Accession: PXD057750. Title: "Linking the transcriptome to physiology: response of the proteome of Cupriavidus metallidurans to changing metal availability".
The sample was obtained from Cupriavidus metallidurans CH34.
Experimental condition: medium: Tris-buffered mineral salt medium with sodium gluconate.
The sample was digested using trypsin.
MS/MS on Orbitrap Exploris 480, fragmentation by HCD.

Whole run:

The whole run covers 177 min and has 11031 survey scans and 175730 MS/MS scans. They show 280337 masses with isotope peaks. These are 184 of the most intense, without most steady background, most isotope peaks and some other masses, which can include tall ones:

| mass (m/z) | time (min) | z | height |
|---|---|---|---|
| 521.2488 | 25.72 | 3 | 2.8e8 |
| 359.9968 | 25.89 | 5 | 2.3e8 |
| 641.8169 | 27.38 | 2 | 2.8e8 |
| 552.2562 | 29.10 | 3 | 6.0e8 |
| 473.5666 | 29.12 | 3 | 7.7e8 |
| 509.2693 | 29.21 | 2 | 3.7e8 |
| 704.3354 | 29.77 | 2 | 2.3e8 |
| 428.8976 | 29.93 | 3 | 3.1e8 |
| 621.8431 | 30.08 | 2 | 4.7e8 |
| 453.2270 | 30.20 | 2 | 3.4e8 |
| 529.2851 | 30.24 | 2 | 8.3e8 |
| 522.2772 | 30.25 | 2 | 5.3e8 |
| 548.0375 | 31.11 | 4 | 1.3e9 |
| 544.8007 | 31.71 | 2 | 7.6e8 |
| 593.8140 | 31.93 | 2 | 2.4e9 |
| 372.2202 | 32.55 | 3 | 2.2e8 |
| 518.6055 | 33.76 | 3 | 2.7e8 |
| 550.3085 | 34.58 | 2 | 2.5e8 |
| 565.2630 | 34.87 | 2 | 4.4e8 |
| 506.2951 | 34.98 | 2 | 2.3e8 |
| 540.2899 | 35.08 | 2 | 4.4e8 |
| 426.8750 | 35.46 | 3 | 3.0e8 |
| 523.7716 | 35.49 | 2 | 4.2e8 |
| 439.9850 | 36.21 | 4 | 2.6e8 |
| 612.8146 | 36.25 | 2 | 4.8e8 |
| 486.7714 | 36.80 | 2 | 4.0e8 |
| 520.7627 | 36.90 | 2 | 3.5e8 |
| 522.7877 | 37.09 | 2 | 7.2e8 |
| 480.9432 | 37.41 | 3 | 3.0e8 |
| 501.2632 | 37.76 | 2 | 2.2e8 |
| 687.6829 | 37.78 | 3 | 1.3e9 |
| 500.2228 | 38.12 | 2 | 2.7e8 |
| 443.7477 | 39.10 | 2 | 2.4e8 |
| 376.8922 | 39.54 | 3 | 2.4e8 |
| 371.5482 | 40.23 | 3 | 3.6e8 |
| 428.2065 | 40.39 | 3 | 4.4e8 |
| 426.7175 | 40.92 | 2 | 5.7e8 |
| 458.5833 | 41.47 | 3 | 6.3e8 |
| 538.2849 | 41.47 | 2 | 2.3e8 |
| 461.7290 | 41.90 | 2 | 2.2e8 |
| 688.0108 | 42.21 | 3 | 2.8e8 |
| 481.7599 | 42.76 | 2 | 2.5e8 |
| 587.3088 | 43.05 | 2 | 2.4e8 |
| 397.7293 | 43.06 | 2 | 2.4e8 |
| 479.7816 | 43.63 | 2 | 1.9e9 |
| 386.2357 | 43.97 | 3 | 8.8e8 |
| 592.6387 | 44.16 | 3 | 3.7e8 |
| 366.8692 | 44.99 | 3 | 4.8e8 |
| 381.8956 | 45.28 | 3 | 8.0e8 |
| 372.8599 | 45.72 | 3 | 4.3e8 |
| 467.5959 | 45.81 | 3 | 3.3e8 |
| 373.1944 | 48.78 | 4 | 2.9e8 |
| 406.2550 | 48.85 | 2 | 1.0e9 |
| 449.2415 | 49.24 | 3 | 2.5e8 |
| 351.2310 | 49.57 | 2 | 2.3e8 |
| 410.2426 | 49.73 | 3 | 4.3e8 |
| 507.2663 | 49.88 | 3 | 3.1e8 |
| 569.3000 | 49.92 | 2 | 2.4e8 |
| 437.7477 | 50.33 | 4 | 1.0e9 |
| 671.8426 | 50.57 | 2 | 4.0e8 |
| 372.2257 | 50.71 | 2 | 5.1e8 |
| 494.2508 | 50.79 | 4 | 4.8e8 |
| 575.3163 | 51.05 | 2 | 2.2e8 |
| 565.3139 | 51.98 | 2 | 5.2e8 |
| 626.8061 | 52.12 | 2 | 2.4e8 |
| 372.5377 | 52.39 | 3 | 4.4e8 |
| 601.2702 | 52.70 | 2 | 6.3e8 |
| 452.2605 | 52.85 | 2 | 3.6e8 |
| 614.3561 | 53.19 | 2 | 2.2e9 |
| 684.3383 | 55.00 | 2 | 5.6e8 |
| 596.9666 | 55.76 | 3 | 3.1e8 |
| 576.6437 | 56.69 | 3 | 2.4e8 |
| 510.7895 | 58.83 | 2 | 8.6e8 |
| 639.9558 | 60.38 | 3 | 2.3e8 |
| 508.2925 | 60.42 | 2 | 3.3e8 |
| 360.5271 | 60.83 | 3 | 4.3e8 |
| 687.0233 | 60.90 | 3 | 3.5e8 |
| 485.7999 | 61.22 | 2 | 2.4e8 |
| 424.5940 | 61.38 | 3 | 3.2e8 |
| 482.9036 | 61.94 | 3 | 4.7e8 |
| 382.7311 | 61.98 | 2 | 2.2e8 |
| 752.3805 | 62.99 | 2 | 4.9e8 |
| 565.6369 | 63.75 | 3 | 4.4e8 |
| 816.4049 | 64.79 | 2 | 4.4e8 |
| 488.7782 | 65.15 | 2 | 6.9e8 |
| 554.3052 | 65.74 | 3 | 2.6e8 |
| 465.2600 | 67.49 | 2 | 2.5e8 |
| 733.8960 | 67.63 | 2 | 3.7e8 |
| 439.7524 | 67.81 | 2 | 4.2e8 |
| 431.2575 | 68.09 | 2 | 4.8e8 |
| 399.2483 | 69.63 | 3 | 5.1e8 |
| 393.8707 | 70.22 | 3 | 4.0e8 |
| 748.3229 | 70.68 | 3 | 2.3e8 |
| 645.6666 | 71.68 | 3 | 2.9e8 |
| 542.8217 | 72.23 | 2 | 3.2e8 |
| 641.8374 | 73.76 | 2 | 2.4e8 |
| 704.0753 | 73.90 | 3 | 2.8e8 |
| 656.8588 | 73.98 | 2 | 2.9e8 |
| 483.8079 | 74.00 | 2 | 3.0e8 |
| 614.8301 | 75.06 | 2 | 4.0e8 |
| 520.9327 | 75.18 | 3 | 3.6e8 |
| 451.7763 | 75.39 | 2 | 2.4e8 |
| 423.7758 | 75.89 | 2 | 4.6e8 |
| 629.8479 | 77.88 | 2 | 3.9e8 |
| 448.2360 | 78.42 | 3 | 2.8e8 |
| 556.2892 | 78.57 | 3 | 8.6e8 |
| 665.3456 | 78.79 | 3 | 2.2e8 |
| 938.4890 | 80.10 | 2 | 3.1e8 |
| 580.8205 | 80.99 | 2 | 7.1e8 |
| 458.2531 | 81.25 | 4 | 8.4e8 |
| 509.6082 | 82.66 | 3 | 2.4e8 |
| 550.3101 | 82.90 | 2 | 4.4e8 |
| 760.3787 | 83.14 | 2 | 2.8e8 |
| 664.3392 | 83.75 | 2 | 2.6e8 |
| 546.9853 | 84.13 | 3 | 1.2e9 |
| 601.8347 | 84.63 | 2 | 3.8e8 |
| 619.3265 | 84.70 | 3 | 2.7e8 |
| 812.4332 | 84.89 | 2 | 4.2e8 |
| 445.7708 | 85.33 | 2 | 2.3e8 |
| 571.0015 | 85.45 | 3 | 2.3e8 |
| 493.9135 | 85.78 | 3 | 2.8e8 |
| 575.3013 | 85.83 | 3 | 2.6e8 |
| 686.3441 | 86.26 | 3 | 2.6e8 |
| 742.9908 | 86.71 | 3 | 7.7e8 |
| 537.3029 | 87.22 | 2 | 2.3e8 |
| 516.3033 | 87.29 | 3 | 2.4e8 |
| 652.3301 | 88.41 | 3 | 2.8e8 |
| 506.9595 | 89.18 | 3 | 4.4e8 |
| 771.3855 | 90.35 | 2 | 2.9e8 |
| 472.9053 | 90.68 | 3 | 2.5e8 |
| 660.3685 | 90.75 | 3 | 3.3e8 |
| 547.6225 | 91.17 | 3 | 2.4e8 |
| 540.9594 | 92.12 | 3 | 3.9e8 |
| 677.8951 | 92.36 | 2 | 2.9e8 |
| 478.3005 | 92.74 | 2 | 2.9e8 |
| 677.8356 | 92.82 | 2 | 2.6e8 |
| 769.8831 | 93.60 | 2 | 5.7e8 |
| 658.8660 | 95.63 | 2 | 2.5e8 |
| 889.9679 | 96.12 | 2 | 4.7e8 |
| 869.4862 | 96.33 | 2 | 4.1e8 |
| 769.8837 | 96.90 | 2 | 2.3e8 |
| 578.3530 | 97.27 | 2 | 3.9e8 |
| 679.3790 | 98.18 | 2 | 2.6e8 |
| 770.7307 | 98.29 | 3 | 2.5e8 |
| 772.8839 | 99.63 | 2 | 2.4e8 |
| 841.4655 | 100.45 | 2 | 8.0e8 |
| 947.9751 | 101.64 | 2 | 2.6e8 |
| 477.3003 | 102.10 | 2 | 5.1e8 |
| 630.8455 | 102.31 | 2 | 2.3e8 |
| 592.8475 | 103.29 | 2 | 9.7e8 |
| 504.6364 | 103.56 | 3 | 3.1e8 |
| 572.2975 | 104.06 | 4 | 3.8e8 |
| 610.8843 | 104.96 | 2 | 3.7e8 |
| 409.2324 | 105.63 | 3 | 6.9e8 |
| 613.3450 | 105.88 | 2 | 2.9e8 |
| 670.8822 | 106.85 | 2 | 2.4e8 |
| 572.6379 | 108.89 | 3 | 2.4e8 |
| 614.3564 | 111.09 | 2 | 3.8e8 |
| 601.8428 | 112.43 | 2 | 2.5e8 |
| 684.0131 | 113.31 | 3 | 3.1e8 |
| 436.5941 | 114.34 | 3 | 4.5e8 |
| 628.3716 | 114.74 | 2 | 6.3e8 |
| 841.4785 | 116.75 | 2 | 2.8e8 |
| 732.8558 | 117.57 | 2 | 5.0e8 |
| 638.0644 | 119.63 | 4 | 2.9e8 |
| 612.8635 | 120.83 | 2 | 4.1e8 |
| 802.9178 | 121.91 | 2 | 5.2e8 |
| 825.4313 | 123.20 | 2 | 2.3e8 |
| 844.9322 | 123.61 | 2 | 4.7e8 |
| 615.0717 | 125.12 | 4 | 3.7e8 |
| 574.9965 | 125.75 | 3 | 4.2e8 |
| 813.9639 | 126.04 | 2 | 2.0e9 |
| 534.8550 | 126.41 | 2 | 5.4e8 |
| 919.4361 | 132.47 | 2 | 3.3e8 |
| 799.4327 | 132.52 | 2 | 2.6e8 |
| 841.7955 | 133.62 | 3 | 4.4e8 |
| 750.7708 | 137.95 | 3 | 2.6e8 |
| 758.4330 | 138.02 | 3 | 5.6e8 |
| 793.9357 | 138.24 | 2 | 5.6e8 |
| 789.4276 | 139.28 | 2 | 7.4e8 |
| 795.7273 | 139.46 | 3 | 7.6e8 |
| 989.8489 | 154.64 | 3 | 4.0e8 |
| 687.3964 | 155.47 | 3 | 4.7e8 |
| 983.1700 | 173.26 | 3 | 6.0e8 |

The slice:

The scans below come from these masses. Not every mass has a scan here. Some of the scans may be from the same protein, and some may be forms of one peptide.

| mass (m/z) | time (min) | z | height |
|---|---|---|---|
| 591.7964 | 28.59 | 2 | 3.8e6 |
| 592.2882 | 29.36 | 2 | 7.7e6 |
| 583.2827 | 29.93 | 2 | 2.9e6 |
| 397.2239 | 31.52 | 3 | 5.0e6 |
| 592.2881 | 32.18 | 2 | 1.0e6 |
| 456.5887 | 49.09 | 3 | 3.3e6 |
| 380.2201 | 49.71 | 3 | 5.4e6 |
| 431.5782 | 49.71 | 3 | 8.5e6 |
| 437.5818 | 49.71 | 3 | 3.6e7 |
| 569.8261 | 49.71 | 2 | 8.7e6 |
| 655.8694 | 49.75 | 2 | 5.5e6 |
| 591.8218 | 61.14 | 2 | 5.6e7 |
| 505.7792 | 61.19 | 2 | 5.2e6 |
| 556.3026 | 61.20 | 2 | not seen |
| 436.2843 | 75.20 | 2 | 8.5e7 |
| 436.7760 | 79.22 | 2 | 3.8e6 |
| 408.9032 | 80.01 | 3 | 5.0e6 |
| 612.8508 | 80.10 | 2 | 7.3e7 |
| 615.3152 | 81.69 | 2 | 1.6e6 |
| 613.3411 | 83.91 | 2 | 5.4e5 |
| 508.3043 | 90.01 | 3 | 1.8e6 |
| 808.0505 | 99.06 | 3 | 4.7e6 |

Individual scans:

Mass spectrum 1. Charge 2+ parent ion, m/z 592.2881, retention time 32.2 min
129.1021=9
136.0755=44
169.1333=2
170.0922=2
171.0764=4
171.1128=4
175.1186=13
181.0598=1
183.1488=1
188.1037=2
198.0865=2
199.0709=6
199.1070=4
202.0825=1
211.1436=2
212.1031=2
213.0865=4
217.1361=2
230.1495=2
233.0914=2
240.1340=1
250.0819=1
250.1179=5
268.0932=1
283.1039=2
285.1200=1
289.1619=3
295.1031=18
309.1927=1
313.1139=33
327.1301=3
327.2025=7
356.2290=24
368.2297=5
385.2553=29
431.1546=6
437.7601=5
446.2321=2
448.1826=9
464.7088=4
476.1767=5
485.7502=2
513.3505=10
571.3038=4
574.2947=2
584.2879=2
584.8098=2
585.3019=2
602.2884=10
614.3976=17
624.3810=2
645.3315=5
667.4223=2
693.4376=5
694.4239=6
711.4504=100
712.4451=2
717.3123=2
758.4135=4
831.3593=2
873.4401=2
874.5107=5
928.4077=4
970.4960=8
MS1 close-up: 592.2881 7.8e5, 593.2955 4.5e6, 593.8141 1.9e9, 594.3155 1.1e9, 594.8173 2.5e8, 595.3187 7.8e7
Fragment annotation:
ion	m/z
y1	175.1186
y3	289.1619
y6	602.2884
y7	717.3123
y8	831.3593
y9	928.4077
y9²⁺	464.7088
a2	129.1021
Likeliest peptide: VGVPNDPTN[Deamidated]GGR, medium
From: DL-methionine transporter subunit periplasmic-binding component of ABC superfamily (metQ, Q1LQF4), if the peptide is right

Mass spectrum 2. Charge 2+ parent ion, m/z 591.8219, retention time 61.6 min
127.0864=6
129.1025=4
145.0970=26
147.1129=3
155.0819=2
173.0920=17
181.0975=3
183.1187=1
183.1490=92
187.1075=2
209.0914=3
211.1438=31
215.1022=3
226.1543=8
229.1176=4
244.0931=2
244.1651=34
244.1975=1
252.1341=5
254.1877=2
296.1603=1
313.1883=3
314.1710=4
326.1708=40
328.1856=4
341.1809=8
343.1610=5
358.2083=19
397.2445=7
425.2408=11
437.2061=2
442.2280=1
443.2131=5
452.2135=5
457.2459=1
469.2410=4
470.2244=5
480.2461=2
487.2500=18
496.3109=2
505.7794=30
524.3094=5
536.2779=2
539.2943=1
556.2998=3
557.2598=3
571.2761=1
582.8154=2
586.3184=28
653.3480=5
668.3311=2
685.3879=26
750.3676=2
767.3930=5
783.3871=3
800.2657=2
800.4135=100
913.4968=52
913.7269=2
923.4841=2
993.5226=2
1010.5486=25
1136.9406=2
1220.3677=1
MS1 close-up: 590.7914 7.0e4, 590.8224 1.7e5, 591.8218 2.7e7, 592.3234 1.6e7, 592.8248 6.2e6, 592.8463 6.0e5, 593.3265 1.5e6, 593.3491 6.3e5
Fragment annotation:
ion	m/z
y1	147.1129
y2	244.1651
y3	358.2083
y4	487.2500
y5	586.3184
y6	685.3879
y7	800.4135
y8	913.4968
y9	1010.5486
y9²⁺	505.7794
y10²⁺	556.2998
b2	173.0920
y1-H2O	129.1025
y2-H2O	226.1543
y3-NH3	341.1809
y4-H2O	469.2410
y4-NH3	470.2244
y7-NH3	783.3871
y9-NH3	993.5226
b2-H2O	155.0819
b3-H2O	252.1341
b5-H2O	480.2461
a2	145.0970
precursor-H2O²⁺	582.8154
internal-PL-CO	183.1490
internal-DV-CO	187.1075
internal-PL	211.1438
internal-DV	215.1022
internal-LD	229.1176
internal-EN	244.0931
internal-DVV	314.1710
internal-PLD	326.1708
internal-LDV	328.1856
internal-VEN	343.1610
internal-PLDV	425.2408
internal-VVEN	442.2280
internal-DVVE	443.2131
internal-PLDVV	524.3094
internal-PLDVVE	653.3480
Likeliest peptide: ATPLDVVENPK, high
From: DL-methionine transporter subunit periplasmic-binding component of ABC superfamily (metQ, Q1LQF4)

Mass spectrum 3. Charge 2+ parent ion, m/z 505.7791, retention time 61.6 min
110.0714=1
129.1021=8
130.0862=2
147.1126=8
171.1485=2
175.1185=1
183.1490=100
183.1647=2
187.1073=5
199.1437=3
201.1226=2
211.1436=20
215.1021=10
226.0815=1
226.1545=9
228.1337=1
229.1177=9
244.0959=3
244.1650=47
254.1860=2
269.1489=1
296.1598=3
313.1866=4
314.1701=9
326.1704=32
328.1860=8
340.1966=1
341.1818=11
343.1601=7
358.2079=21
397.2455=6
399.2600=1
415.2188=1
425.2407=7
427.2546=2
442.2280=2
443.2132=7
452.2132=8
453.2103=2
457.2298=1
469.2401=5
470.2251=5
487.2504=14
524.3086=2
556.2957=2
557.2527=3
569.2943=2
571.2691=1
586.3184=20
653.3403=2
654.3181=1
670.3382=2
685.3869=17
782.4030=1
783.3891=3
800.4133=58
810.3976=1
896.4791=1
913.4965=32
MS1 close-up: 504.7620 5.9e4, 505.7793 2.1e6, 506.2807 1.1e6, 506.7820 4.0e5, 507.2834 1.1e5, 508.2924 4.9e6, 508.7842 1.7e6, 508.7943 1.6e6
Relative to scan 2, the neutral mass is about 172.09 Da lighter. The peaks in common include that scan's y1, y2, y3, y4, y5, y6, y7 and y8.
Fragment annotation:
ion	m/z
y1	147.1126
y2	244.1650
y3	358.2079
y4	487.2504
y5	586.3184
y6	685.3869
y7	800.4133
y8	913.4965
b2	211.1436
b3	326.1704
b4	425.2407
b5	524.3086
y1-H2O	129.1021
y1-NH3	130.0862
y2-H2O	226.1545
y3-H2O	340.1966
y3-NH3	341.1818
y4-H2O	469.2401
y4-NH3	470.2251
y5-NH3	569.2943
y7-H2O	782.4030
y7-NH3	783.3891
y8-NH3	896.4791
a2	183.1490
a4	397.2455
internal-VV-CO	171.1485
internal-DV-CO	187.1073
internal-VV	199.1437
internal-LD-CO	201.1226
internal-DV	215.1021
internal-LD	229.1177
internal-DVV	314.1701
internal-LDV	328.1860
internal-VEN	343.1601
internal-LDVV	427.2546
internal-VVEN	442.2280
internal-DVVE	443.2132
Likeliest peptide: PLDVVENPK, high
From: DL-methionine transporter subunit periplasmic-binding component of ABC superfamily (metQ, Q1LQF4)

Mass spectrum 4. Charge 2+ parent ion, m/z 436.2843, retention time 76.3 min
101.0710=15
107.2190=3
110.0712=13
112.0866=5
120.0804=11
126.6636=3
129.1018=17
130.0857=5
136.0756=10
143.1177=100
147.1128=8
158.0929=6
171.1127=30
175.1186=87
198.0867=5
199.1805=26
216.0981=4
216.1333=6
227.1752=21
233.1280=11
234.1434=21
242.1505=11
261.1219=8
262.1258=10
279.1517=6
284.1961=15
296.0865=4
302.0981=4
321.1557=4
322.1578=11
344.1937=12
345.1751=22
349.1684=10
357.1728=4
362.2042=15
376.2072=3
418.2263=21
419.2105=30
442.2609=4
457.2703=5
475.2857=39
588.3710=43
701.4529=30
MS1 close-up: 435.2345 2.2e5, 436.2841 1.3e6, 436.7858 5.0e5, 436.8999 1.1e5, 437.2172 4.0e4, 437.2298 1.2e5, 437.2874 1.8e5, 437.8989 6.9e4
Fragment annotation:
ion	m/z
y1	147.1128
y2	234.1434
y3	362.2042
y4	475.2857
y5	588.3710
y6	701.4529
b2	171.1127
b3	284.1961
y1-H2O	129.1018
y1-NH3	130.0857
y2-H2O	216.1333
y3-H2O	344.1937
y3-NH3	345.1751
y4-H2O	457.2703
a2	143.1177
internal-QS-H2O	198.0867
internal-LL-CO	199.1805
internal-QS	216.0981
internal-LL	227.1752
internal-LQ	242.1505
immonium Q	101.0710
Likeliest peptide: GLLLLQSK, high
From: DL-methionine transporter subunit periplasmic-binding component of ABC superfamily (metQ, Q1LQF4)

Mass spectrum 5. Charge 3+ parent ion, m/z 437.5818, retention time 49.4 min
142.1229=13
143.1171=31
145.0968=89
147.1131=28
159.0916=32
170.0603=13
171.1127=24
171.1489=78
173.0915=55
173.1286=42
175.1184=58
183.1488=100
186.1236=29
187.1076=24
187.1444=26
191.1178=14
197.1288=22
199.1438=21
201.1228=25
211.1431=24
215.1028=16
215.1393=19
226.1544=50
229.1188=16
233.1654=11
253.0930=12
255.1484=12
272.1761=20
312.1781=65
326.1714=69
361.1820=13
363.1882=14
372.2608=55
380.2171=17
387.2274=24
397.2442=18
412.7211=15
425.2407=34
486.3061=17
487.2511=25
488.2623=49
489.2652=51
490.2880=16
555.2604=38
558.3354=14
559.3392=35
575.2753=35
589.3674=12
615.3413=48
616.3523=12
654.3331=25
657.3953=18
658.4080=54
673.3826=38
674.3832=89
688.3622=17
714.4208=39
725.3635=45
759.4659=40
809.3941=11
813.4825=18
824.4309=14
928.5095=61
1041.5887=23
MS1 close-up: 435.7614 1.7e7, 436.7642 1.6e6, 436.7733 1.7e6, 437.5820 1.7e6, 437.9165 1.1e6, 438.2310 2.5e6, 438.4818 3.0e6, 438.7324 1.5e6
Compared with scan 2, this peptide measures about 128.09 Da heavier. The peaks in common include that scan's b2 and y1. Shifted by that mass: that scan's y2 to 372.2608 (y3 here), y3 to 486.3061 (y4 here), y4 to 615.3413 (y5 here), y5 to 714.4208 (y6 here), y6 to 813.4825 (y7 here).
Fragment annotation:
ion	m/z
y1	147.1131
y3	372.2608
y4	486.3061
y5	615.3413
y6	714.4208
y7	813.4825
y8	928.5095
y9	1041.5887
y10³⁺	380.2171
b2	173.0915
a2	145.0968
internal-PLD	326.1714
internal-PLDV	425.2407
Likeliest peptide: ATPLDVVENPKK, high
From: DL-methionine transporter subunit periplasmic-binding component of ABC superfamily (metQ, Q1LQF4)

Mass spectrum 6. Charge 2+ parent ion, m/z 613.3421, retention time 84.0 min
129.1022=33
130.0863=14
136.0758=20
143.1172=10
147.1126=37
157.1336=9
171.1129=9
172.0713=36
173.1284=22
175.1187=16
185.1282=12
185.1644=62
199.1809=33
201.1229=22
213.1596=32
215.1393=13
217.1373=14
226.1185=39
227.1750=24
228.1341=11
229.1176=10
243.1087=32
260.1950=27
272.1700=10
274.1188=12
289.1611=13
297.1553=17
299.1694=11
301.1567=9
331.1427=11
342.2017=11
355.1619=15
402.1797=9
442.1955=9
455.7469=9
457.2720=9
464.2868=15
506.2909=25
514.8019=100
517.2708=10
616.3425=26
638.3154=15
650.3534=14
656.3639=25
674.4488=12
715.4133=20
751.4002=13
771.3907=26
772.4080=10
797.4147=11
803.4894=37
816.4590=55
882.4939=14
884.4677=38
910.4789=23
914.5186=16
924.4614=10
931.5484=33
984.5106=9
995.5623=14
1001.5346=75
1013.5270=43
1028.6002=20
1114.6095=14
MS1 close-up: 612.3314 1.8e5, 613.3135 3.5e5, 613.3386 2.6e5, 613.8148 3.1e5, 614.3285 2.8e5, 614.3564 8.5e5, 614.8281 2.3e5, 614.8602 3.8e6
Fragment annotation:
ion	m/z
y1	175.1187
y2	272.1700
y6	656.3639
y7	771.3907
y8	884.4677
y9	1013.5270
b2	213.1596
b3	342.2017
a2	185.1644
Likeliest peptide: LVELDAAQ[Deamidated]LPR, fairly high
From: DL-methionine transporter subunit periplasmic-binding component of ABC superfamily (metQ, Q1LQF4)

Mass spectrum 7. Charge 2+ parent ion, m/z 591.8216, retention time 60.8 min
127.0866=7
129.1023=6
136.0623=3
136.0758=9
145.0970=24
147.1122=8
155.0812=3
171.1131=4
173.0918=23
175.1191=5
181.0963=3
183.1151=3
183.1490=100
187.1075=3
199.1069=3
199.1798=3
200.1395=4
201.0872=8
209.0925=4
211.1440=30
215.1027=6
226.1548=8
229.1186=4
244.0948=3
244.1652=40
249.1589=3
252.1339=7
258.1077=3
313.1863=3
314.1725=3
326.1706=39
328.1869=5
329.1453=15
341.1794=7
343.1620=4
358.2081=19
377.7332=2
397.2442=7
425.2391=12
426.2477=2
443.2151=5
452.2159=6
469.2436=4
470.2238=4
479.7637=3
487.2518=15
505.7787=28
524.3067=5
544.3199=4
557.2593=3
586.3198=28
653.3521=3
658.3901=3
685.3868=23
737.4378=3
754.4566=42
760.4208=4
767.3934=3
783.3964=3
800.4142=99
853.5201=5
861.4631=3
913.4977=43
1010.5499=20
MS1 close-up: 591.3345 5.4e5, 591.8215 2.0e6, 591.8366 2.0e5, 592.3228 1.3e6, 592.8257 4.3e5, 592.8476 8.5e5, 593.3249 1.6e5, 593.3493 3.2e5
The same precursor as scan 2. The peaks in common include that scan's y3, y4, y5, y6, y7, y8, y9 and y9²⁺.
Fragment annotation:
ion	m/z
y1	147.1122
y2	244.1652
y3	358.2081
y4	487.2518
y5	586.3198
y6	685.3868
y7	800.4142
y8	913.4977
y9	1010.5499
y9²⁺	505.7787
b2	173.0918
y1-H2O	129.1023
y2-H2O	226.1548
y3-NH3	341.1794
y4-H2O	469.2436
y4-NH3	470.2238
b2-H2O	155.0812
b3-H2O	252.1339
a2	145.0970
internal-TP-CO	171.1131
internal-TP-H2O	181.0963
internal-PL-CO	183.1490
internal-DV-CO	187.1075
internal-TP	199.1069
internal-PL	211.1440
internal-DV	215.1027
internal-LD	229.1186
internal-EN	244.0948
internal-DVV	314.1725
internal-PLD	326.1706
internal-LDV	328.1869
internal-VEN	343.1620
internal-PLDV	425.2391
internal-DVVE	443.2151
internal-PLDVV	524.3067
internal-PLDVVE	653.3521
Likeliest peptide: ATPLDVVENPK, high
From: DL-methionine transporter subunit periplasmic-binding component of ABC superfamily (metQ, Q1LQF4)
Further peaks fit a co-eluting peptide: AEQVPIAANLR (2+), giving y1 175.1191, b2 201.0872, b3 329.1453, y5 544.3199, y7 754.4566, y8 853.5201

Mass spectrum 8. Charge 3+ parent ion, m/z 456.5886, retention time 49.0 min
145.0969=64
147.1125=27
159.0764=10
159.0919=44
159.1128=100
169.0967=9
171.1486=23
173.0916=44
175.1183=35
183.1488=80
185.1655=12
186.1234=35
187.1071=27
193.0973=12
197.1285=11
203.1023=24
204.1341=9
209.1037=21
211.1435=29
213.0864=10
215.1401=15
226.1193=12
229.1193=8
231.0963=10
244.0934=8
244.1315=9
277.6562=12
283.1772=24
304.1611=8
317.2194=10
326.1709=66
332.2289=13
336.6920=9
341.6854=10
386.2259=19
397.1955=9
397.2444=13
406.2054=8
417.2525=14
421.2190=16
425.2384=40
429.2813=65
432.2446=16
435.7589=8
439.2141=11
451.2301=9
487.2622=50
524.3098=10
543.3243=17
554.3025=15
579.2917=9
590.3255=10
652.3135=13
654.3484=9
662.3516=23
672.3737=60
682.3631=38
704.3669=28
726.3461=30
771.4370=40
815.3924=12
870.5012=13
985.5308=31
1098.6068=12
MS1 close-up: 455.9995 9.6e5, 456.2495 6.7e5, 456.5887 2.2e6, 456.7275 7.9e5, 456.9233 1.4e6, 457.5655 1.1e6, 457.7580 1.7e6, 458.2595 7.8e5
Compared with scan 5, this peptide measures about 57.02 Da heavier. Recurring here: scan 5's b2. Shifted by that mass: scan 5's y1 to 204.1341, y3 to 429.2813, y4 to 543.3243, y5 to 672.3737, y6 to 771.4370.
Fragment annotation:
ion	m/z
y1	204.1341
y2	332.2289
y3	429.2813
y4	543.3243
y5	672.3737
y5²⁺	336.6920
y6	771.4370
y6²⁺	386.2259
y7	870.5012
y7²⁺	435.7589
y8	985.5308
y9	1098.6068
b2	173.0916
y1-H2O	186.1234
y1-NH3	187.1071
y5-H2O	654.3484
a2	145.0969
internal-PLD	326.1709
internal-PLDV	425.2384
internal-PLDVV	524.3098
Likeliest peptide: ATPLDVVENPKK[Carbamidomethyl], low / ATPLDVVENPK[Carbamidomethyl]K, very low
From: DL-methionine transporter subunit periplasmic-binding component of ABC superfamily (metQ, Q1LQF4), if the peptide is right

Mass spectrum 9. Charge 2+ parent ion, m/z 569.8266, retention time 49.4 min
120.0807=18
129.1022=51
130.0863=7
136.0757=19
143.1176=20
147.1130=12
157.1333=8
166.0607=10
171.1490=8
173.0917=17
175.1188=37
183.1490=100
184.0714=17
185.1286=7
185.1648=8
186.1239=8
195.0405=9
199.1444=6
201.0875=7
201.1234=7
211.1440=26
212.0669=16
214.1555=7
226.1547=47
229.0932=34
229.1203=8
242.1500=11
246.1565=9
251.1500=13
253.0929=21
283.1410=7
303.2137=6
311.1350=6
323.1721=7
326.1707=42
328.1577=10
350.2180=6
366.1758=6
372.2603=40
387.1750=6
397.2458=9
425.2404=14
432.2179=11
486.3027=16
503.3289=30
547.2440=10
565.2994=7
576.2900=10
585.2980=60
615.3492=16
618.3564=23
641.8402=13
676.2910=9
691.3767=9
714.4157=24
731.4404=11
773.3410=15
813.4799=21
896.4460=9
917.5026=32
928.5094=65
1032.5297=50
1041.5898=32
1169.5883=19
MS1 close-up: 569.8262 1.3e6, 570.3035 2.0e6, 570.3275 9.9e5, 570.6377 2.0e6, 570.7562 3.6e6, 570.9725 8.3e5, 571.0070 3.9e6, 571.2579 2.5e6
Against scan 3, this peptide measures about 128.09 Da heavier. Recurring here: that scan's b2, b3, b4 and y1. Shifted by that mass: that scan's y2 to 372.2603 (y3 here), y3 to 486.3027 (y4 here), y4 to 615.3492 (y5 here), y5 to 714.4157 (y6 here), y6 to 813.4799 (y7 here).
Fragment annotation:
ion	m/z
y1	147.1130
y3	372.2603
y4	486.3027
y5	615.3492
y6	714.4157
y7	813.4799
y8	928.5094
y9	1041.5898
b2	211.1440
b3	326.1707
b4	425.2404
y1-H2O	129.1022
y1-NH3	130.0863
a2	183.1490
a4	397.2458
Likeliest peptide: PLDVVENPKK, high
From: DL-methionine transporter subunit periplasmic-binding component of ABC superfamily (metQ, Q1LQF4)

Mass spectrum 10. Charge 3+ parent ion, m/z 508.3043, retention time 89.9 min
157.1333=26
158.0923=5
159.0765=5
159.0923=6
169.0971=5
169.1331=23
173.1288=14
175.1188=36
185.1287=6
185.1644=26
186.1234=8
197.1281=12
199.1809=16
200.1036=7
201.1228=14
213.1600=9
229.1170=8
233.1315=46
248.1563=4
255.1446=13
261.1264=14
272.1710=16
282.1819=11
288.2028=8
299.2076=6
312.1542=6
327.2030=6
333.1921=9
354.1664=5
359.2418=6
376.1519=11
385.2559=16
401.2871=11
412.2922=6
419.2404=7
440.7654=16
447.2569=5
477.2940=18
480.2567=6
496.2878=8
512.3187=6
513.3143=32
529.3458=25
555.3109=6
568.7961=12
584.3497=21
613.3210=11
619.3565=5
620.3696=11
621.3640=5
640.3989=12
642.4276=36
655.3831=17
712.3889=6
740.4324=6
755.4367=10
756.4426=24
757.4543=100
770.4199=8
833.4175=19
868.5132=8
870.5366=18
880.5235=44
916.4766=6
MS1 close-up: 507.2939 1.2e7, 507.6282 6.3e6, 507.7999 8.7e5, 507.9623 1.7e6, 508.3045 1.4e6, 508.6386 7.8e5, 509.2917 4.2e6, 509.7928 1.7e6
Fragment annotation:
ion	m/z
y1	175.1188
y2	272.1710
y3	385.2559
y4	513.3143
y5	584.3497
y6	655.3831
y7	770.4199
b2	299.2076
b3	412.2922
b5	640.3989
b7	868.5132
y1-NH3	158.0923
y2-NH3	255.1446
y4-NH3	496.2878
b2-NH3	282.1819
Likeliest peptide: [Carbamidomethyl]-IKLVELDAAQLPR, low / IK[Carbamidomethyl]LVELDAAQLPR, very low
From: DL-methionine transporter subunit periplasmic-binding component of ABC superfamily (metQ, Q1LQF4), if the peptide is right

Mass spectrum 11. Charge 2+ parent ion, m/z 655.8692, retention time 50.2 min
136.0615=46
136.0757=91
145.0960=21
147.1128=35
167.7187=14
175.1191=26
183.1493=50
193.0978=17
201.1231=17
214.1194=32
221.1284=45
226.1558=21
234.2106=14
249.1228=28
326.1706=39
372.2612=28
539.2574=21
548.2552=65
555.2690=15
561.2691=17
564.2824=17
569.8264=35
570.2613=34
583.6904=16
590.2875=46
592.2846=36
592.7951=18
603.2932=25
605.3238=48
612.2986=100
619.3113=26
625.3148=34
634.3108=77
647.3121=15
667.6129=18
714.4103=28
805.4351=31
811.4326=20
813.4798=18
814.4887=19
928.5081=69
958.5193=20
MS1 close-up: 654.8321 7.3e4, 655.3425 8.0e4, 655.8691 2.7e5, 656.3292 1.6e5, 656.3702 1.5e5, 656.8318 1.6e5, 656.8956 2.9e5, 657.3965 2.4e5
The same neutral mass as scan 5, in a different charge state. Shared peaks include scan 5's y1, y3, y6, y7 and y8.
Fragment annotation:
ion	m/z
y1	147.1128
y3	372.2612
y6	714.4103
y7	813.4798
y8	928.5081
y10²⁺	569.8264
a2	145.0960
y7 isotope	814.4887
Likeliest peptide: ATPLDVVENPKK, high
From: DL-methionine transporter subunit periplasmic-binding component of ABC superfamily (metQ, Q1LQF4)

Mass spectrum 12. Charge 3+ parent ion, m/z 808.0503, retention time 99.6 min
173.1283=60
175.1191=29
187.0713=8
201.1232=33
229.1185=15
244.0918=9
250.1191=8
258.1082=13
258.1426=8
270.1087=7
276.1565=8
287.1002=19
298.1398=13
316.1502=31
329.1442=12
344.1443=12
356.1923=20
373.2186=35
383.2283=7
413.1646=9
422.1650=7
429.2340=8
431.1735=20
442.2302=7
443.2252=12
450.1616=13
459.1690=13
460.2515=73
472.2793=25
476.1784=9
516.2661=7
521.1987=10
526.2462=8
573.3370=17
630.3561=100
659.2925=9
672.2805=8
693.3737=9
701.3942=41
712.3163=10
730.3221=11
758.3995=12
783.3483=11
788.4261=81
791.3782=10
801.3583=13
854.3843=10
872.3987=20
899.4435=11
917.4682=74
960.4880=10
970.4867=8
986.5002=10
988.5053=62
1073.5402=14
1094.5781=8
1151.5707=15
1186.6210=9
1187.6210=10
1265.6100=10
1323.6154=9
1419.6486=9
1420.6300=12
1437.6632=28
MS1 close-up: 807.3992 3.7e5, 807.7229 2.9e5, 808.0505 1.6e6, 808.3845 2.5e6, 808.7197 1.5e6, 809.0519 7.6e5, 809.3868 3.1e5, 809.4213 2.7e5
Fragment annotation:
ion	m/z
y1	175.1191
y3	373.2186
y4	460.2515
y5	573.3370
y6	630.3561
y7	701.3942
y8	788.4261
y9	917.4682
y10	988.5053
y11	1151.5707
y12	1265.6100
y14	1437.6632
b2	201.1232
b3	316.1502
b4	431.1735
b6	659.2925
b7	730.3221
b8	801.3583
b9	872.3987
y3-NH3	356.1923
y4-NH3	443.2252
y10-H2O	970.4867
y14-H2O	1419.6486
y14-NH3	1420.6300
b3-H2O	298.1398
b4-H2O	413.1646
b5-H2O	526.2462
b7-H2O	712.3163
b8-H2O	783.3483
b9-H2O	854.3843
a2	173.1283
internal-DA	187.0713
internal-LD	229.1185
internal-DAA	258.1082
internal-GLS	258.1426
internal-N[Deamidated]GN	287.1002
internal-DAAA	329.1442
internal-LDD	344.1443
internal-N[Deamidated]GNY	450.1616
internal-DDLD	459.1690
Likeliest peptide: SLDDLDAAAIN[Deamidated]GNYAESAGLSPTR, medium / SLDDLDAAAINGN[Deamidated]YAESAGLSPTR, very low
From: DL-methionine transporter subunit periplasmic-binding component of ABC superfamily (metQ, Q1LQF4)

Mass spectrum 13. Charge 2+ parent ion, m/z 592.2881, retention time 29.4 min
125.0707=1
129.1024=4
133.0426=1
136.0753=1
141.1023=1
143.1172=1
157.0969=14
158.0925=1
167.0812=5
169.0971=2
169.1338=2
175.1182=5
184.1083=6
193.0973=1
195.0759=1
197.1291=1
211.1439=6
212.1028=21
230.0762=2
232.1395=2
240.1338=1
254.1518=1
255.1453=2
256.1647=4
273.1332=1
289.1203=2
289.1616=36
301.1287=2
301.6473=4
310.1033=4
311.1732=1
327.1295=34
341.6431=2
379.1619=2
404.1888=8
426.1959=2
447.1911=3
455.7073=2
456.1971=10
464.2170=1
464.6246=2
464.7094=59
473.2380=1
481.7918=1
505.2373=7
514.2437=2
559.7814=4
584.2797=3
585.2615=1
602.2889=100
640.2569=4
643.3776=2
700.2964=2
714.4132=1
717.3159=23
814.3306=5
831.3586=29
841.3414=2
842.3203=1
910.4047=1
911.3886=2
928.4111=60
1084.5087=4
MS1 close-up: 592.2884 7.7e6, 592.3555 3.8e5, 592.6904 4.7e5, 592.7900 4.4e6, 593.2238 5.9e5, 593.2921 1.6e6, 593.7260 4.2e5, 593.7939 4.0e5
Fragment annotation:
ion	m/z
y1	175.1182
y2	232.1395
y3	289.1616
y4	404.1888
y5	505.2373
y6	602.2889
y6²⁺	301.6473
y7	717.3159
y8	831.3586
y9	928.4111
y9²⁺	464.7094
y10²⁺	514.2437
y11	1084.5087
b2	157.0969
b3	256.1647
y1-NH3	158.0925
y6-H2O	584.2797
y6-NH3	585.2615
y8-NH3	814.3306
y9-H2O	910.4047
y9-NH3	911.3886
y9-H2O²⁺	455.7073
y9-NH3²⁺	456.1971
a2	129.1024
internal-VP-CO	169.1338
internal-PN-CO	184.1083
internal-VP	197.1291
internal-PN	212.1028
internal-ND	230.0762
internal-GVP	254.1518
internal-VPN	311.1732
internal-PND	327.1295
internal-VPND	426.1959
internal-PNDPTN[Deamidated]	640.2569
Likeliest peptide: VGVPNDPTN[Deamidated]GGR, high
From: DL-methionine transporter subunit periplasmic-binding component of ABC superfamily (metQ, Q1LQF4)

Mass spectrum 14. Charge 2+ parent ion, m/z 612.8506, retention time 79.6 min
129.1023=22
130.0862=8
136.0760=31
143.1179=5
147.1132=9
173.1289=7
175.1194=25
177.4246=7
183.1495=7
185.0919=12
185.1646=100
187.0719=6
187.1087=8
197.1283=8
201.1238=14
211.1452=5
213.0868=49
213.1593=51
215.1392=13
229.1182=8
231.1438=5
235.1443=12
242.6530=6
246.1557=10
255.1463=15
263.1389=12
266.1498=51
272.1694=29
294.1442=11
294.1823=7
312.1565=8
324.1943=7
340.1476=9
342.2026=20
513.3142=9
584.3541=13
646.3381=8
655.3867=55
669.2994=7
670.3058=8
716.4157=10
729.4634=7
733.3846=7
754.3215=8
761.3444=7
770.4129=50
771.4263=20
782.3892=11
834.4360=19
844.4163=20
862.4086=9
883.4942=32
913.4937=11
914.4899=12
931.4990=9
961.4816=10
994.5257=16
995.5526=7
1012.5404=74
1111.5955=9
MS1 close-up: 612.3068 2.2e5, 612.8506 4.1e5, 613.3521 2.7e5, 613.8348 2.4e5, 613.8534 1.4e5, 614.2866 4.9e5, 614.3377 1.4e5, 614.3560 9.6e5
Relative to scan 6, this peptide measures about 0.98 Da lighter. Recurring here: that scan's b2, b3, y1 and y2. Shifted by that mass: that scan's y6 to 655.3867, y7 to 770.4129, y8 to 883.4942, y9 to 1012.5404.
Fragment annotation:
ion	m/z
y1	175.1194
y2	272.1694
y4	513.3142
y5	584.3541
y6	655.3867
y7	770.4129
y8	883.4942
y9	1012.5404
y10	1111.5955
b2	213.1593
b3	342.2026
y2-NH3	255.1463
y9-H2O	994.5257
b3-H2O	324.1943
a2	185.1646
internal-LP-CO	183.1495
internal-DA	187.0719
internal-VE-CO	201.1238
internal-LP	211.1452
internal-VE	229.1182
Likeliest peptide: LVELDAAQLPR, high
From: DL-methionine transporter subunit periplasmic-binding component of ABC superfamily (metQ, Q1LQF4)

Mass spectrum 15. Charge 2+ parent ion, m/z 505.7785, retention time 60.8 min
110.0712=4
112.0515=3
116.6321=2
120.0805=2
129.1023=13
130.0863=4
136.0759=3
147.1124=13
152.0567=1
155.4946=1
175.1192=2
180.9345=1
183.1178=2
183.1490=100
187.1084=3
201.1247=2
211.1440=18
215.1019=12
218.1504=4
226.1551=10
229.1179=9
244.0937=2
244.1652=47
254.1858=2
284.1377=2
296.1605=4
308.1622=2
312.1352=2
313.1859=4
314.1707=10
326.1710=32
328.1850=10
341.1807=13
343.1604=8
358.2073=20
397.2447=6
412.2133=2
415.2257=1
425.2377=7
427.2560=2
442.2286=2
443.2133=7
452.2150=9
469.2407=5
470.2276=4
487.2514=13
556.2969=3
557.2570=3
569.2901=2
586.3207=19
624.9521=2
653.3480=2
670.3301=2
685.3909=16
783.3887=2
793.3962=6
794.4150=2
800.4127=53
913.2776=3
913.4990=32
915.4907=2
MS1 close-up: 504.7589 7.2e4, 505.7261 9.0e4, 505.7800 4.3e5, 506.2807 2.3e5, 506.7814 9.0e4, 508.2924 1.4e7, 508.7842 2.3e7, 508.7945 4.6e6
Same precursor as scan 3. Recurring here: scan 3's y1, y2, y3, y4, y5, y6, y7 and y8.
Fragment annotation:
ion	m/z
y1	147.1124
y2	244.1652
y3	358.2073
y4	487.2514
y5	586.3207
y6	685.3909
y7	800.4127
y8	913.4990
b2	211.1440
b3	326.1710
b4	425.2377
b6	653.3480
y1-H2O	129.1023
y1-NH3	130.0863
y2-H2O	226.1551
y3-NH3	341.1807
y4-H2O	469.2407
y4-NH3	470.2276
y5-NH3	569.2901
y7-NH3	783.3887
b3-H2O	308.1622
a2	183.1490
a4	397.2447
internal-DV-CO	187.1084
internal-LD-CO	201.1247
internal-DV	215.1019
internal-LD	229.1179
internal-EN	244.0937
internal-DVV	314.1707
internal-LDV	328.1850
internal-VEN	343.1604
internal-LDVV	427.2560
internal-VVEN	442.2286
internal-DVVE	443.2133
Likeliest peptide: PLDVVENPK, high
From: DL-methionine transporter subunit periplasmic-binding component of ABC superfamily (metQ, Q1LQF4)

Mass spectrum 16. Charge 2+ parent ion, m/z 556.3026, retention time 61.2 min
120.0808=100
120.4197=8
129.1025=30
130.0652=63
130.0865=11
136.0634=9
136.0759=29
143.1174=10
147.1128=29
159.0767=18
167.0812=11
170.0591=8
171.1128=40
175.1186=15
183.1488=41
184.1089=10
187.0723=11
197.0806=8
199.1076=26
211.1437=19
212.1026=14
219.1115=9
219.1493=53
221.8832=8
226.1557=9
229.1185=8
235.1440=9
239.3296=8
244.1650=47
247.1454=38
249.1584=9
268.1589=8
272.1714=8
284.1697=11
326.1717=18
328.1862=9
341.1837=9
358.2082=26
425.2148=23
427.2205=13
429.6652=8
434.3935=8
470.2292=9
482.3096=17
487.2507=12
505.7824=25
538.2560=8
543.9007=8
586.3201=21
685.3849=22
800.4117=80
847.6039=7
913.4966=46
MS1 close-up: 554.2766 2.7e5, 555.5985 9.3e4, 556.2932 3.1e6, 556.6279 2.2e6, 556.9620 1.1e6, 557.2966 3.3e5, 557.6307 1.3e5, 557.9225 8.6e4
Compared with scan 7, the neutral mass is about 71.04 Da lighter. Shared peaks include scan 7's y2, y3, y4, y5, y6, y7, y8 and y9²⁺.
Fragment annotation:
ion	m/z
y1	147.1128
y2	244.1650
y3	358.2082
y4	487.2507
y5	586.3201
y6	685.3849
y7	800.4117
y8	913.4966
y9²⁺	505.7824
b2	199.1076
b4	427.2205
y1-H2O	129.1025
y1-NH3	130.0865
y2-H2O	226.1557
y3-NH3	341.1837
y4-NH3	470.2292
a2	171.1128
internal-PLD	326.1717
internal-LDV	328.1862
Likeliest peptide: TPLDVVENPK, high
From: DL-methionine transporter subunit periplasmic-binding component of ABC superfamily (metQ, Q1LQF4)

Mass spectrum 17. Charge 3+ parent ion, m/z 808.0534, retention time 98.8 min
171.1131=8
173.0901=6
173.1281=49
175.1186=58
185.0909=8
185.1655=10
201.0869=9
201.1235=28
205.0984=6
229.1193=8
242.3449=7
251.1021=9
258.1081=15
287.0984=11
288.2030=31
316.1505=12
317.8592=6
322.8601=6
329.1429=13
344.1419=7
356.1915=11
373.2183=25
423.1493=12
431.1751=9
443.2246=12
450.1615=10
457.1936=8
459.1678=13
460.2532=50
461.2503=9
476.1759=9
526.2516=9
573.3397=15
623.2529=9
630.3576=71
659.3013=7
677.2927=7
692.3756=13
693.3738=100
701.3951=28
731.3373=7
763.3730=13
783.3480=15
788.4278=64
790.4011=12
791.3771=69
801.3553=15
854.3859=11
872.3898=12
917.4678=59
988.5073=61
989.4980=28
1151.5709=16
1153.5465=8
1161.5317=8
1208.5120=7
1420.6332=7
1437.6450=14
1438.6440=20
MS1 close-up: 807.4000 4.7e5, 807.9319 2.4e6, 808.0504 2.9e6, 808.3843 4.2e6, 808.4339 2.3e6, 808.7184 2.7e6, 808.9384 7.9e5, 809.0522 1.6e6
Fragment annotation:
ion	m/z
y1	175.1186
y3	373.2183
y4	460.2532
y5	573.3397
y6	630.3576
y7	701.3951
y8	788.4278
y9	917.4678
y10	988.5073
y11	1151.5709
y14	1437.6450
b2	201.1235
b3	316.1505
b4	431.1751
b8	801.3553
b9	872.3898
y3-NH3	356.1915
y4-NH3	443.2246
y14-NH3	1420.6332
b5-H2O	526.2516
b8-H2O	783.3480
b9-H2O	854.3859
a2	173.1281
internal-GL	171.1131
internal-SP	185.0909
internal-AE	201.0869
internal-LD	229.1193
internal-DAA	258.1081
internal-N[Deamidated]GN	287.0984
internal-DAAA	329.1429
internal-N[Deamidated]GNY	450.1615
y14 isotope	1438.6440
Likeliest peptide: SLDDLDAAAIN[Deamidated]GNYAESAGLSPTR, medium / SLDDLDAAAINGN[Deamidated]YAESAGLSPTR, very low
From: DL-methionine transporter subunit periplasmic-binding component of ABC superfamily (metQ, Q1LQF4)

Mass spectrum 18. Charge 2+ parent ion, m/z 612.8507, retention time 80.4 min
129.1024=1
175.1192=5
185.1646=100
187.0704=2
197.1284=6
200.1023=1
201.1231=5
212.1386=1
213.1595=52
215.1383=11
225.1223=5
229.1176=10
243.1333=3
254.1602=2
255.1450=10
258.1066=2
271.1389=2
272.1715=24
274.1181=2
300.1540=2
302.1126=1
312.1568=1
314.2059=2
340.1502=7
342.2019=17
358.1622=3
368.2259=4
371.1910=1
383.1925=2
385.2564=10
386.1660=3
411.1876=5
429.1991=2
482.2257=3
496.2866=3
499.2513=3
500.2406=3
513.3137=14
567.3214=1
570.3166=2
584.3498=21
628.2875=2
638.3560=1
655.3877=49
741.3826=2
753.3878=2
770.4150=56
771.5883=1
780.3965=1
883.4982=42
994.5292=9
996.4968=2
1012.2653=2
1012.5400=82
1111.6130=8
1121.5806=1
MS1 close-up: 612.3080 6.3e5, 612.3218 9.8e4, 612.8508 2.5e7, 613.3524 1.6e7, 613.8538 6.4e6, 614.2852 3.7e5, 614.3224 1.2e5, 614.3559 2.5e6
Same precursor as scan 14. Shared peaks include that scan's y2, y4, y5, y6, y7, y8, y9 and y10.
Fragment annotation:
ion	m/z
y1	175.1192
y2	272.1715
y3	385.2564
y4	513.3137
y5	584.3498
y6	655.3877
y7	770.4150
y8	883.4982
y9	1012.5400
y10	1111.6130
b2	213.1595
b3	342.2019
b5	570.3166
y2-H2O	254.1602
y2-NH3	255.1450
y3-NH3	368.2259
y4-NH3	496.2866
y5-NH3	567.3214
y6-NH3	638.3560
y7-NH3	753.3878
y9-H2O	994.5292
a2	185.1646
a3	314.2059
internal-DA	187.0704
internal-AQ	200.1023
internal-VE-CO	201.1231
internal-EL-CO	215.1383
internal-EL-H2O	225.1223
internal-VE	229.1176
internal-EL	243.1333
internal-DAA	258.1066
internal-AAQ	271.1389
internal-LDA	300.1540
internal-ELD-H2O	340.1502
internal-ELD	358.1622
internal-LDAA	371.1910
internal-DAAQ	386.1660
internal-ELDA	429.1991
Likeliest peptide: LVELDAAQLPR, high
From: DL-methionine transporter subunit periplasmic-binding component of ABC superfamily (metQ, Q1LQF4)

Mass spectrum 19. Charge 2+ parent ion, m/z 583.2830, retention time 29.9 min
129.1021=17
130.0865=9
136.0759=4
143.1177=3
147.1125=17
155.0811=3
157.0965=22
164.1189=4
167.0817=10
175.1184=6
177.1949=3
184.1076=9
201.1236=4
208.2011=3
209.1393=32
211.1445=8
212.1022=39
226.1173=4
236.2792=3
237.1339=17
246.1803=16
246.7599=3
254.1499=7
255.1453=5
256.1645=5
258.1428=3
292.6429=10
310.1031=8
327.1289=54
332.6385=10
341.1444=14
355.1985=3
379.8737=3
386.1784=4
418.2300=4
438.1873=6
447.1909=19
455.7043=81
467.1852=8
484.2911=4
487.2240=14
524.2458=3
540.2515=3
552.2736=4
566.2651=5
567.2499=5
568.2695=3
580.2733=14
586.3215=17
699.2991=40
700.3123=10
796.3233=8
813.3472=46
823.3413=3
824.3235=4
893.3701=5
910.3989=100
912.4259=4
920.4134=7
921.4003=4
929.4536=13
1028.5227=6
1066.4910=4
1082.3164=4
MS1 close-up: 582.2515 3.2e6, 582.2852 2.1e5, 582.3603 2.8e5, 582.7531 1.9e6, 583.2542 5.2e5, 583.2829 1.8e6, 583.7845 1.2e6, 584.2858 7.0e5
Against scan 13, this peptide measures about 18.01 Da lighter. Recurring here: that scan's b2, b3 and y1. Moved by the same mass, divided by the ion's charge: scan 13's y4 to 386.1784, y5 to 487.2240, y6²⁺ to 292.6429, y7 to 699.2991, y8 to 813.3472.
Fragment annotation:
ion	m/z
y1	175.1184
y4	386.1784
y5	487.2240
y6²⁺	292.6429
y7	699.2991
y8	813.3472
y9	910.3989
y9²⁺	455.7043
y11	1066.4910
b2	157.0965
b3	256.1645
y6-H2O	566.2651
y6-NH3	567.2499
y8-NH3	796.3233
y9-NH3	893.3701
y9-NH3²⁺	447.1909
a2	129.1021
internal-PN-CO	184.1076
internal-PN	212.1022
internal-GVP	254.1499
internal-PND	327.1289
Likeliest peptide: VGVPNDPTN[Ammonia-loss]GGR, medium
From: DL-methionine transporter subunit periplasmic-binding component of ABC superfamily (metQ, Q1LQF4), if the peptide is right

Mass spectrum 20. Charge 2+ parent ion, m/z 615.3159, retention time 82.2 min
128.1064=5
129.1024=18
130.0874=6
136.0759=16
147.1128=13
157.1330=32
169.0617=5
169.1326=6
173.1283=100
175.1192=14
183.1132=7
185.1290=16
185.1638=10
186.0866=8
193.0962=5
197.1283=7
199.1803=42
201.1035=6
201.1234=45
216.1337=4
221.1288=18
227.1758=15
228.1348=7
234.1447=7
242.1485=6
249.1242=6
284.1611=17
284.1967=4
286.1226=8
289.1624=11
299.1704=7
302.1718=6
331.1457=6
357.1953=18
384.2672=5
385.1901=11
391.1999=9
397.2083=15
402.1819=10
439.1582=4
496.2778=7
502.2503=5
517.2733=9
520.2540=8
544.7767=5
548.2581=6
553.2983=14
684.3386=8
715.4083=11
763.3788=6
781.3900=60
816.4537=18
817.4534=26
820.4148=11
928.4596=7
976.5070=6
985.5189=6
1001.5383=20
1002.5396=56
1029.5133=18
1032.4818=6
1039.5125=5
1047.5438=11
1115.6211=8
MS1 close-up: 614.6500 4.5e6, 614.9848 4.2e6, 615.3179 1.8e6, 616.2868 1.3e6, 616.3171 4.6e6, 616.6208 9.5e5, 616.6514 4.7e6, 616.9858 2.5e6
Fragment annotation:
ion	m/z
y1	147.1128
y2	234.1447
y3	397.2083
y4	496.2778
y5	553.2983
y6	684.3386
y7	781.3900
y7²⁺	391.1999
y8	928.4596
y9	1029.5133
b2	201.1234
b3	302.1718
y1-H2O	129.1024
y1-NH3	130.0874
y2-H2O	216.1337
y7-H2O	763.3788
b2-H2O	183.1132
b3-H2O	284.1611
a2	173.1283
internal-TF-CO	221.1288
internal-TF	249.1242
internal-PMG	286.1226
internal-PMGV	385.1901
internal-PMGVY	548.2581
immonium Y	136.0759
Likeliest peptide: TVTFPMGVYSK, high
From: DL-methionine transporter subunit periplasmic-binding component of ABC superfamily (metQ, Q1LQF4)

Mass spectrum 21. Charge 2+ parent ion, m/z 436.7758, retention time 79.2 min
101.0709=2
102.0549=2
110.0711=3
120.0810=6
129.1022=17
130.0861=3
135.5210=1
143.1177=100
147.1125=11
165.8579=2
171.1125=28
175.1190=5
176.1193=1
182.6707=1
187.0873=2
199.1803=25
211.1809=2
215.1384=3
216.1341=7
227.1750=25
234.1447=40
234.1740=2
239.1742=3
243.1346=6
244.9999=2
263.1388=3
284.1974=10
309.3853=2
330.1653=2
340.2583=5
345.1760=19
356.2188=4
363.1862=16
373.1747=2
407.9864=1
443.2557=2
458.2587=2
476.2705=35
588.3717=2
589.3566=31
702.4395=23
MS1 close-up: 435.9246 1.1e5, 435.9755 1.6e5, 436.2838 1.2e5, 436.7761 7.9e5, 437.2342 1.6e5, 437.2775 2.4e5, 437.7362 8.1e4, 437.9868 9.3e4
Relative to scan 4, the neutral mass is about 0.98 Da heavier. The peaks in common include that scan's b2, b3, y1 and y2. Moved by the same mass: scan 4's y3 to 363.1862, y4 to 476.2705, y5 to 589.3566, y6 to 702.4395.
Fragment annotation:
ion	m/z
y1	147.1125
y2	234.1447
y3	363.1862
y4	476.2705
y5	589.3566
y6	702.4395
b2	171.1125
b3	284.1974
y1-H2O	129.1022
y1-NH3	130.0861
y2-H2O	216.1341
y3-H2O	345.1760
y4-H2O	458.2587
a2	143.1177
internal-LL-CO	199.1803
internal-LQ[Deamidated]-CO	215.1384
internal-LL	227.1750
internal-LQ[Deamidated]	243.1346
internal-LQ[Deamidated]S	330.1653
internal-LLL	340.2583
internal-LLQ[Deamidated]	356.2188
Likeliest peptide: GLLLLQ[Deamidated]SK, high
From: DL-methionine transporter subunit periplasmic-binding component of ABC superfamily (metQ, Q1LQF4)

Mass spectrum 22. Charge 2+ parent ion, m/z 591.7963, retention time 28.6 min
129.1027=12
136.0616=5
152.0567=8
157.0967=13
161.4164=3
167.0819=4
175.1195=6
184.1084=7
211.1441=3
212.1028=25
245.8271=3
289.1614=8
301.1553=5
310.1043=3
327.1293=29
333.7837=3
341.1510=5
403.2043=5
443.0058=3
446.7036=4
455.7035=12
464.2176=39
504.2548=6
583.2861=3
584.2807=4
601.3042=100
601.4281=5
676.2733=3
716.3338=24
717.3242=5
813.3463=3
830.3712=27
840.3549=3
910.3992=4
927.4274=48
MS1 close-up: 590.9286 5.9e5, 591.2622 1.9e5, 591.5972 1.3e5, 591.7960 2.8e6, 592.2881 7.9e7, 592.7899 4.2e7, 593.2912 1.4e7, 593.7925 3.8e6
Relative to scan 13, the neutral mass is about 0.98 Da lighter. The peaks in common include scan 13's b2, y1 and y3. Shifted by that mass, divided by the ion's charge: scan 13's y4 to 403.2043, y5 to 504.2548, y6 to 601.3042, y6²⁺ to 301.1553, y7 to 716.3338.
Fragment annotation:
ion	m/z
y1	175.1195
y3	289.1614
y4	403.2043
y5	504.2548
y6	601.3042
y6²⁺	301.1553
y7	716.3338
y8	830.3712
y9	927.4274
y9²⁺	464.2176
b2	157.0967
y6-NH3	584.2807
y8-NH3	813.3463
y9-NH3	910.3992
y9-NH3²⁺	455.7035
a2	129.1027
precursor-NH3²⁺	583.2861
internal-PN-CO	184.1084
internal-PN	212.1028
internal-PND	327.1293
Likeliest peptide: VGVPNDPTNGGR, high
From: DL-methionine transporter subunit periplasmic-binding component of ABC superfamily (metQ, Q1LQF4)

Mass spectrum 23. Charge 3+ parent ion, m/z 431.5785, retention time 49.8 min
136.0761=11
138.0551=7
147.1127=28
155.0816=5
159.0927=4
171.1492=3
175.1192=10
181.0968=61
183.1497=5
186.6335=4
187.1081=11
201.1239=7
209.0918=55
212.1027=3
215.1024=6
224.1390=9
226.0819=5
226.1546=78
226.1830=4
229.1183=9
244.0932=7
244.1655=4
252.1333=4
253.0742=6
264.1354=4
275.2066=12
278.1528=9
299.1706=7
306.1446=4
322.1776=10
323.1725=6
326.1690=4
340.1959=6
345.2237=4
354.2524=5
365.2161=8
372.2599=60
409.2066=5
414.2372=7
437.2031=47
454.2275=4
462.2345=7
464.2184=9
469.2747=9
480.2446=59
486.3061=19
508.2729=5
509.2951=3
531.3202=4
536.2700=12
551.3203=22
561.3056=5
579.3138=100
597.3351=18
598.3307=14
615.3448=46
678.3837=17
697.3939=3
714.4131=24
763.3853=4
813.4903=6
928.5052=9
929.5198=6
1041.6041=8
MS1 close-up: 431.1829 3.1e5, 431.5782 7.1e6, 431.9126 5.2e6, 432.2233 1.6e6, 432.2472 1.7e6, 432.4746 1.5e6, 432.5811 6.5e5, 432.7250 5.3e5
Compared with scan 5, the neutral mass is about 18.01 Da lighter. The peaks in common include scan 5's y1, y3, y4, y5, y6, y7, y8 and y9. Shifted by that mass: scan 5's b2 to 155.0816.
Fragment annotation:
ion	m/z
y1	147.1127
y2	275.2066
y3	372.2599
y3²⁺	186.6335
y4	486.3061
y5	615.3448
y6	714.4131
y7	813.4903
y8	928.5052
y9	1041.6041
b2	155.0816
b3	252.1333
b4	365.2161
b5	480.2446
b6	579.3138
b7	678.3837
y3-H2O	354.2524
y4-NH3	469.2747
y5-H2O	597.3351
y5-H2O²⁺	299.1706
y6-NH3	697.3939
b5-H2O	462.2345
b6-H2O	561.3056
a3	224.1390
a6	551.3203
internal-T[Dehydrated]P	181.0968
internal-DV-CO	187.1081
internal-LD-CO	201.1239
internal-NP	212.1027
internal-DV	215.1024
internal-EN-H2O	226.0819
internal-PK	226.1546
internal-LD	229.1183
internal-EN	244.0932
internal-PLD	326.1690
internal-NPK	340.1959
internal-T[Dehydrated]PLD	409.2066
Likeliest peptide: AT[Dehydrated]PLDVVENPKK, fairly high
From: DL-methionine transporter subunit periplasmic-binding component of ABC superfamily (metQ, Q1LQF4)

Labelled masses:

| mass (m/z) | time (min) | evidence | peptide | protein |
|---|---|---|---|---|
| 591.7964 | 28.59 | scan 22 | VGVPNDPTNGGR | metQ |
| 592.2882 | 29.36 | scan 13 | VGVPNDPTN[Deamidated]GGR | metQ |
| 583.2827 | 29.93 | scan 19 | VGVPNDPTN[Ammonia-loss]GGR (uncertain) | metQ, if the peptide is right |
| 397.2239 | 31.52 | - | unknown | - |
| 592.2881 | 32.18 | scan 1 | VGVPNDPTN[Deamidated]GGR (uncertain) | metQ, if the peptide is right |
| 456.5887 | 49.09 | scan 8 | ATPLDVVENPKK[Carbamidomethyl] (uncertain) | metQ, if the peptide is right |
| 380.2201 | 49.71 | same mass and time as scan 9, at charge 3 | PLDVVENPKK | metQ |
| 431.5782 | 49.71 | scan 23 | AT[Dehydrated]PLDVVENPKK | metQ |
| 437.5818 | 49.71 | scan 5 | ATPLDVVENPKK | metQ |
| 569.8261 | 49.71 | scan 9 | PLDVVENPKK | metQ |
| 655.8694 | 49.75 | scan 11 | ATPLDVVENPKK | metQ |
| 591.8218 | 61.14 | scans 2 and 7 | ATPLDVVENPK | metQ |
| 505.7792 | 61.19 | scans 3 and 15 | PLDVVENPK | metQ |
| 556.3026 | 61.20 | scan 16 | TPLDVVENPK | metQ |
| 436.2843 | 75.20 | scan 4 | GLLLLQSK | metQ |
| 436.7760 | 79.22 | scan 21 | GLLLLQ[Deamidated]SK | metQ |
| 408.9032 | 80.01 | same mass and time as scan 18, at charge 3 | LVELDAAQLPR | metQ |
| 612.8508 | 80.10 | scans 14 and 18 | LVELDAAQLPR | metQ |
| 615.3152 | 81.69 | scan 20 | TVTFPMGVYSK | metQ |
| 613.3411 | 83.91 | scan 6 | LVELDAAQ[Deamidated]LPR | metQ |
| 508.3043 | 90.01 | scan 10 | [Carbamidomethyl]-IKLVELDAAQLPR (only a guess) | metQ, if the peptide is right |
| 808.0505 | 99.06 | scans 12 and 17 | SLDDLDAAAIN[Deamidated]GNYAESAGLSPTR (uncertain) | metQ |

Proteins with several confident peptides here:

- Scans 2, 3, 4, 5, 6, 7, 9, 11, 12, 13, 14, 15, 16, 17, 18, 20, 21, 22 and 23: 10 peptides of DL-methionine transporter subunit periplasmic-binding component of ABC superfamily (metQ, Q1LQF4). These scans cover residues 104-114, 128-147, 160-171 and 174-208 of its 264 residues. Scans 1, 8, 10 and 19 may belong here too.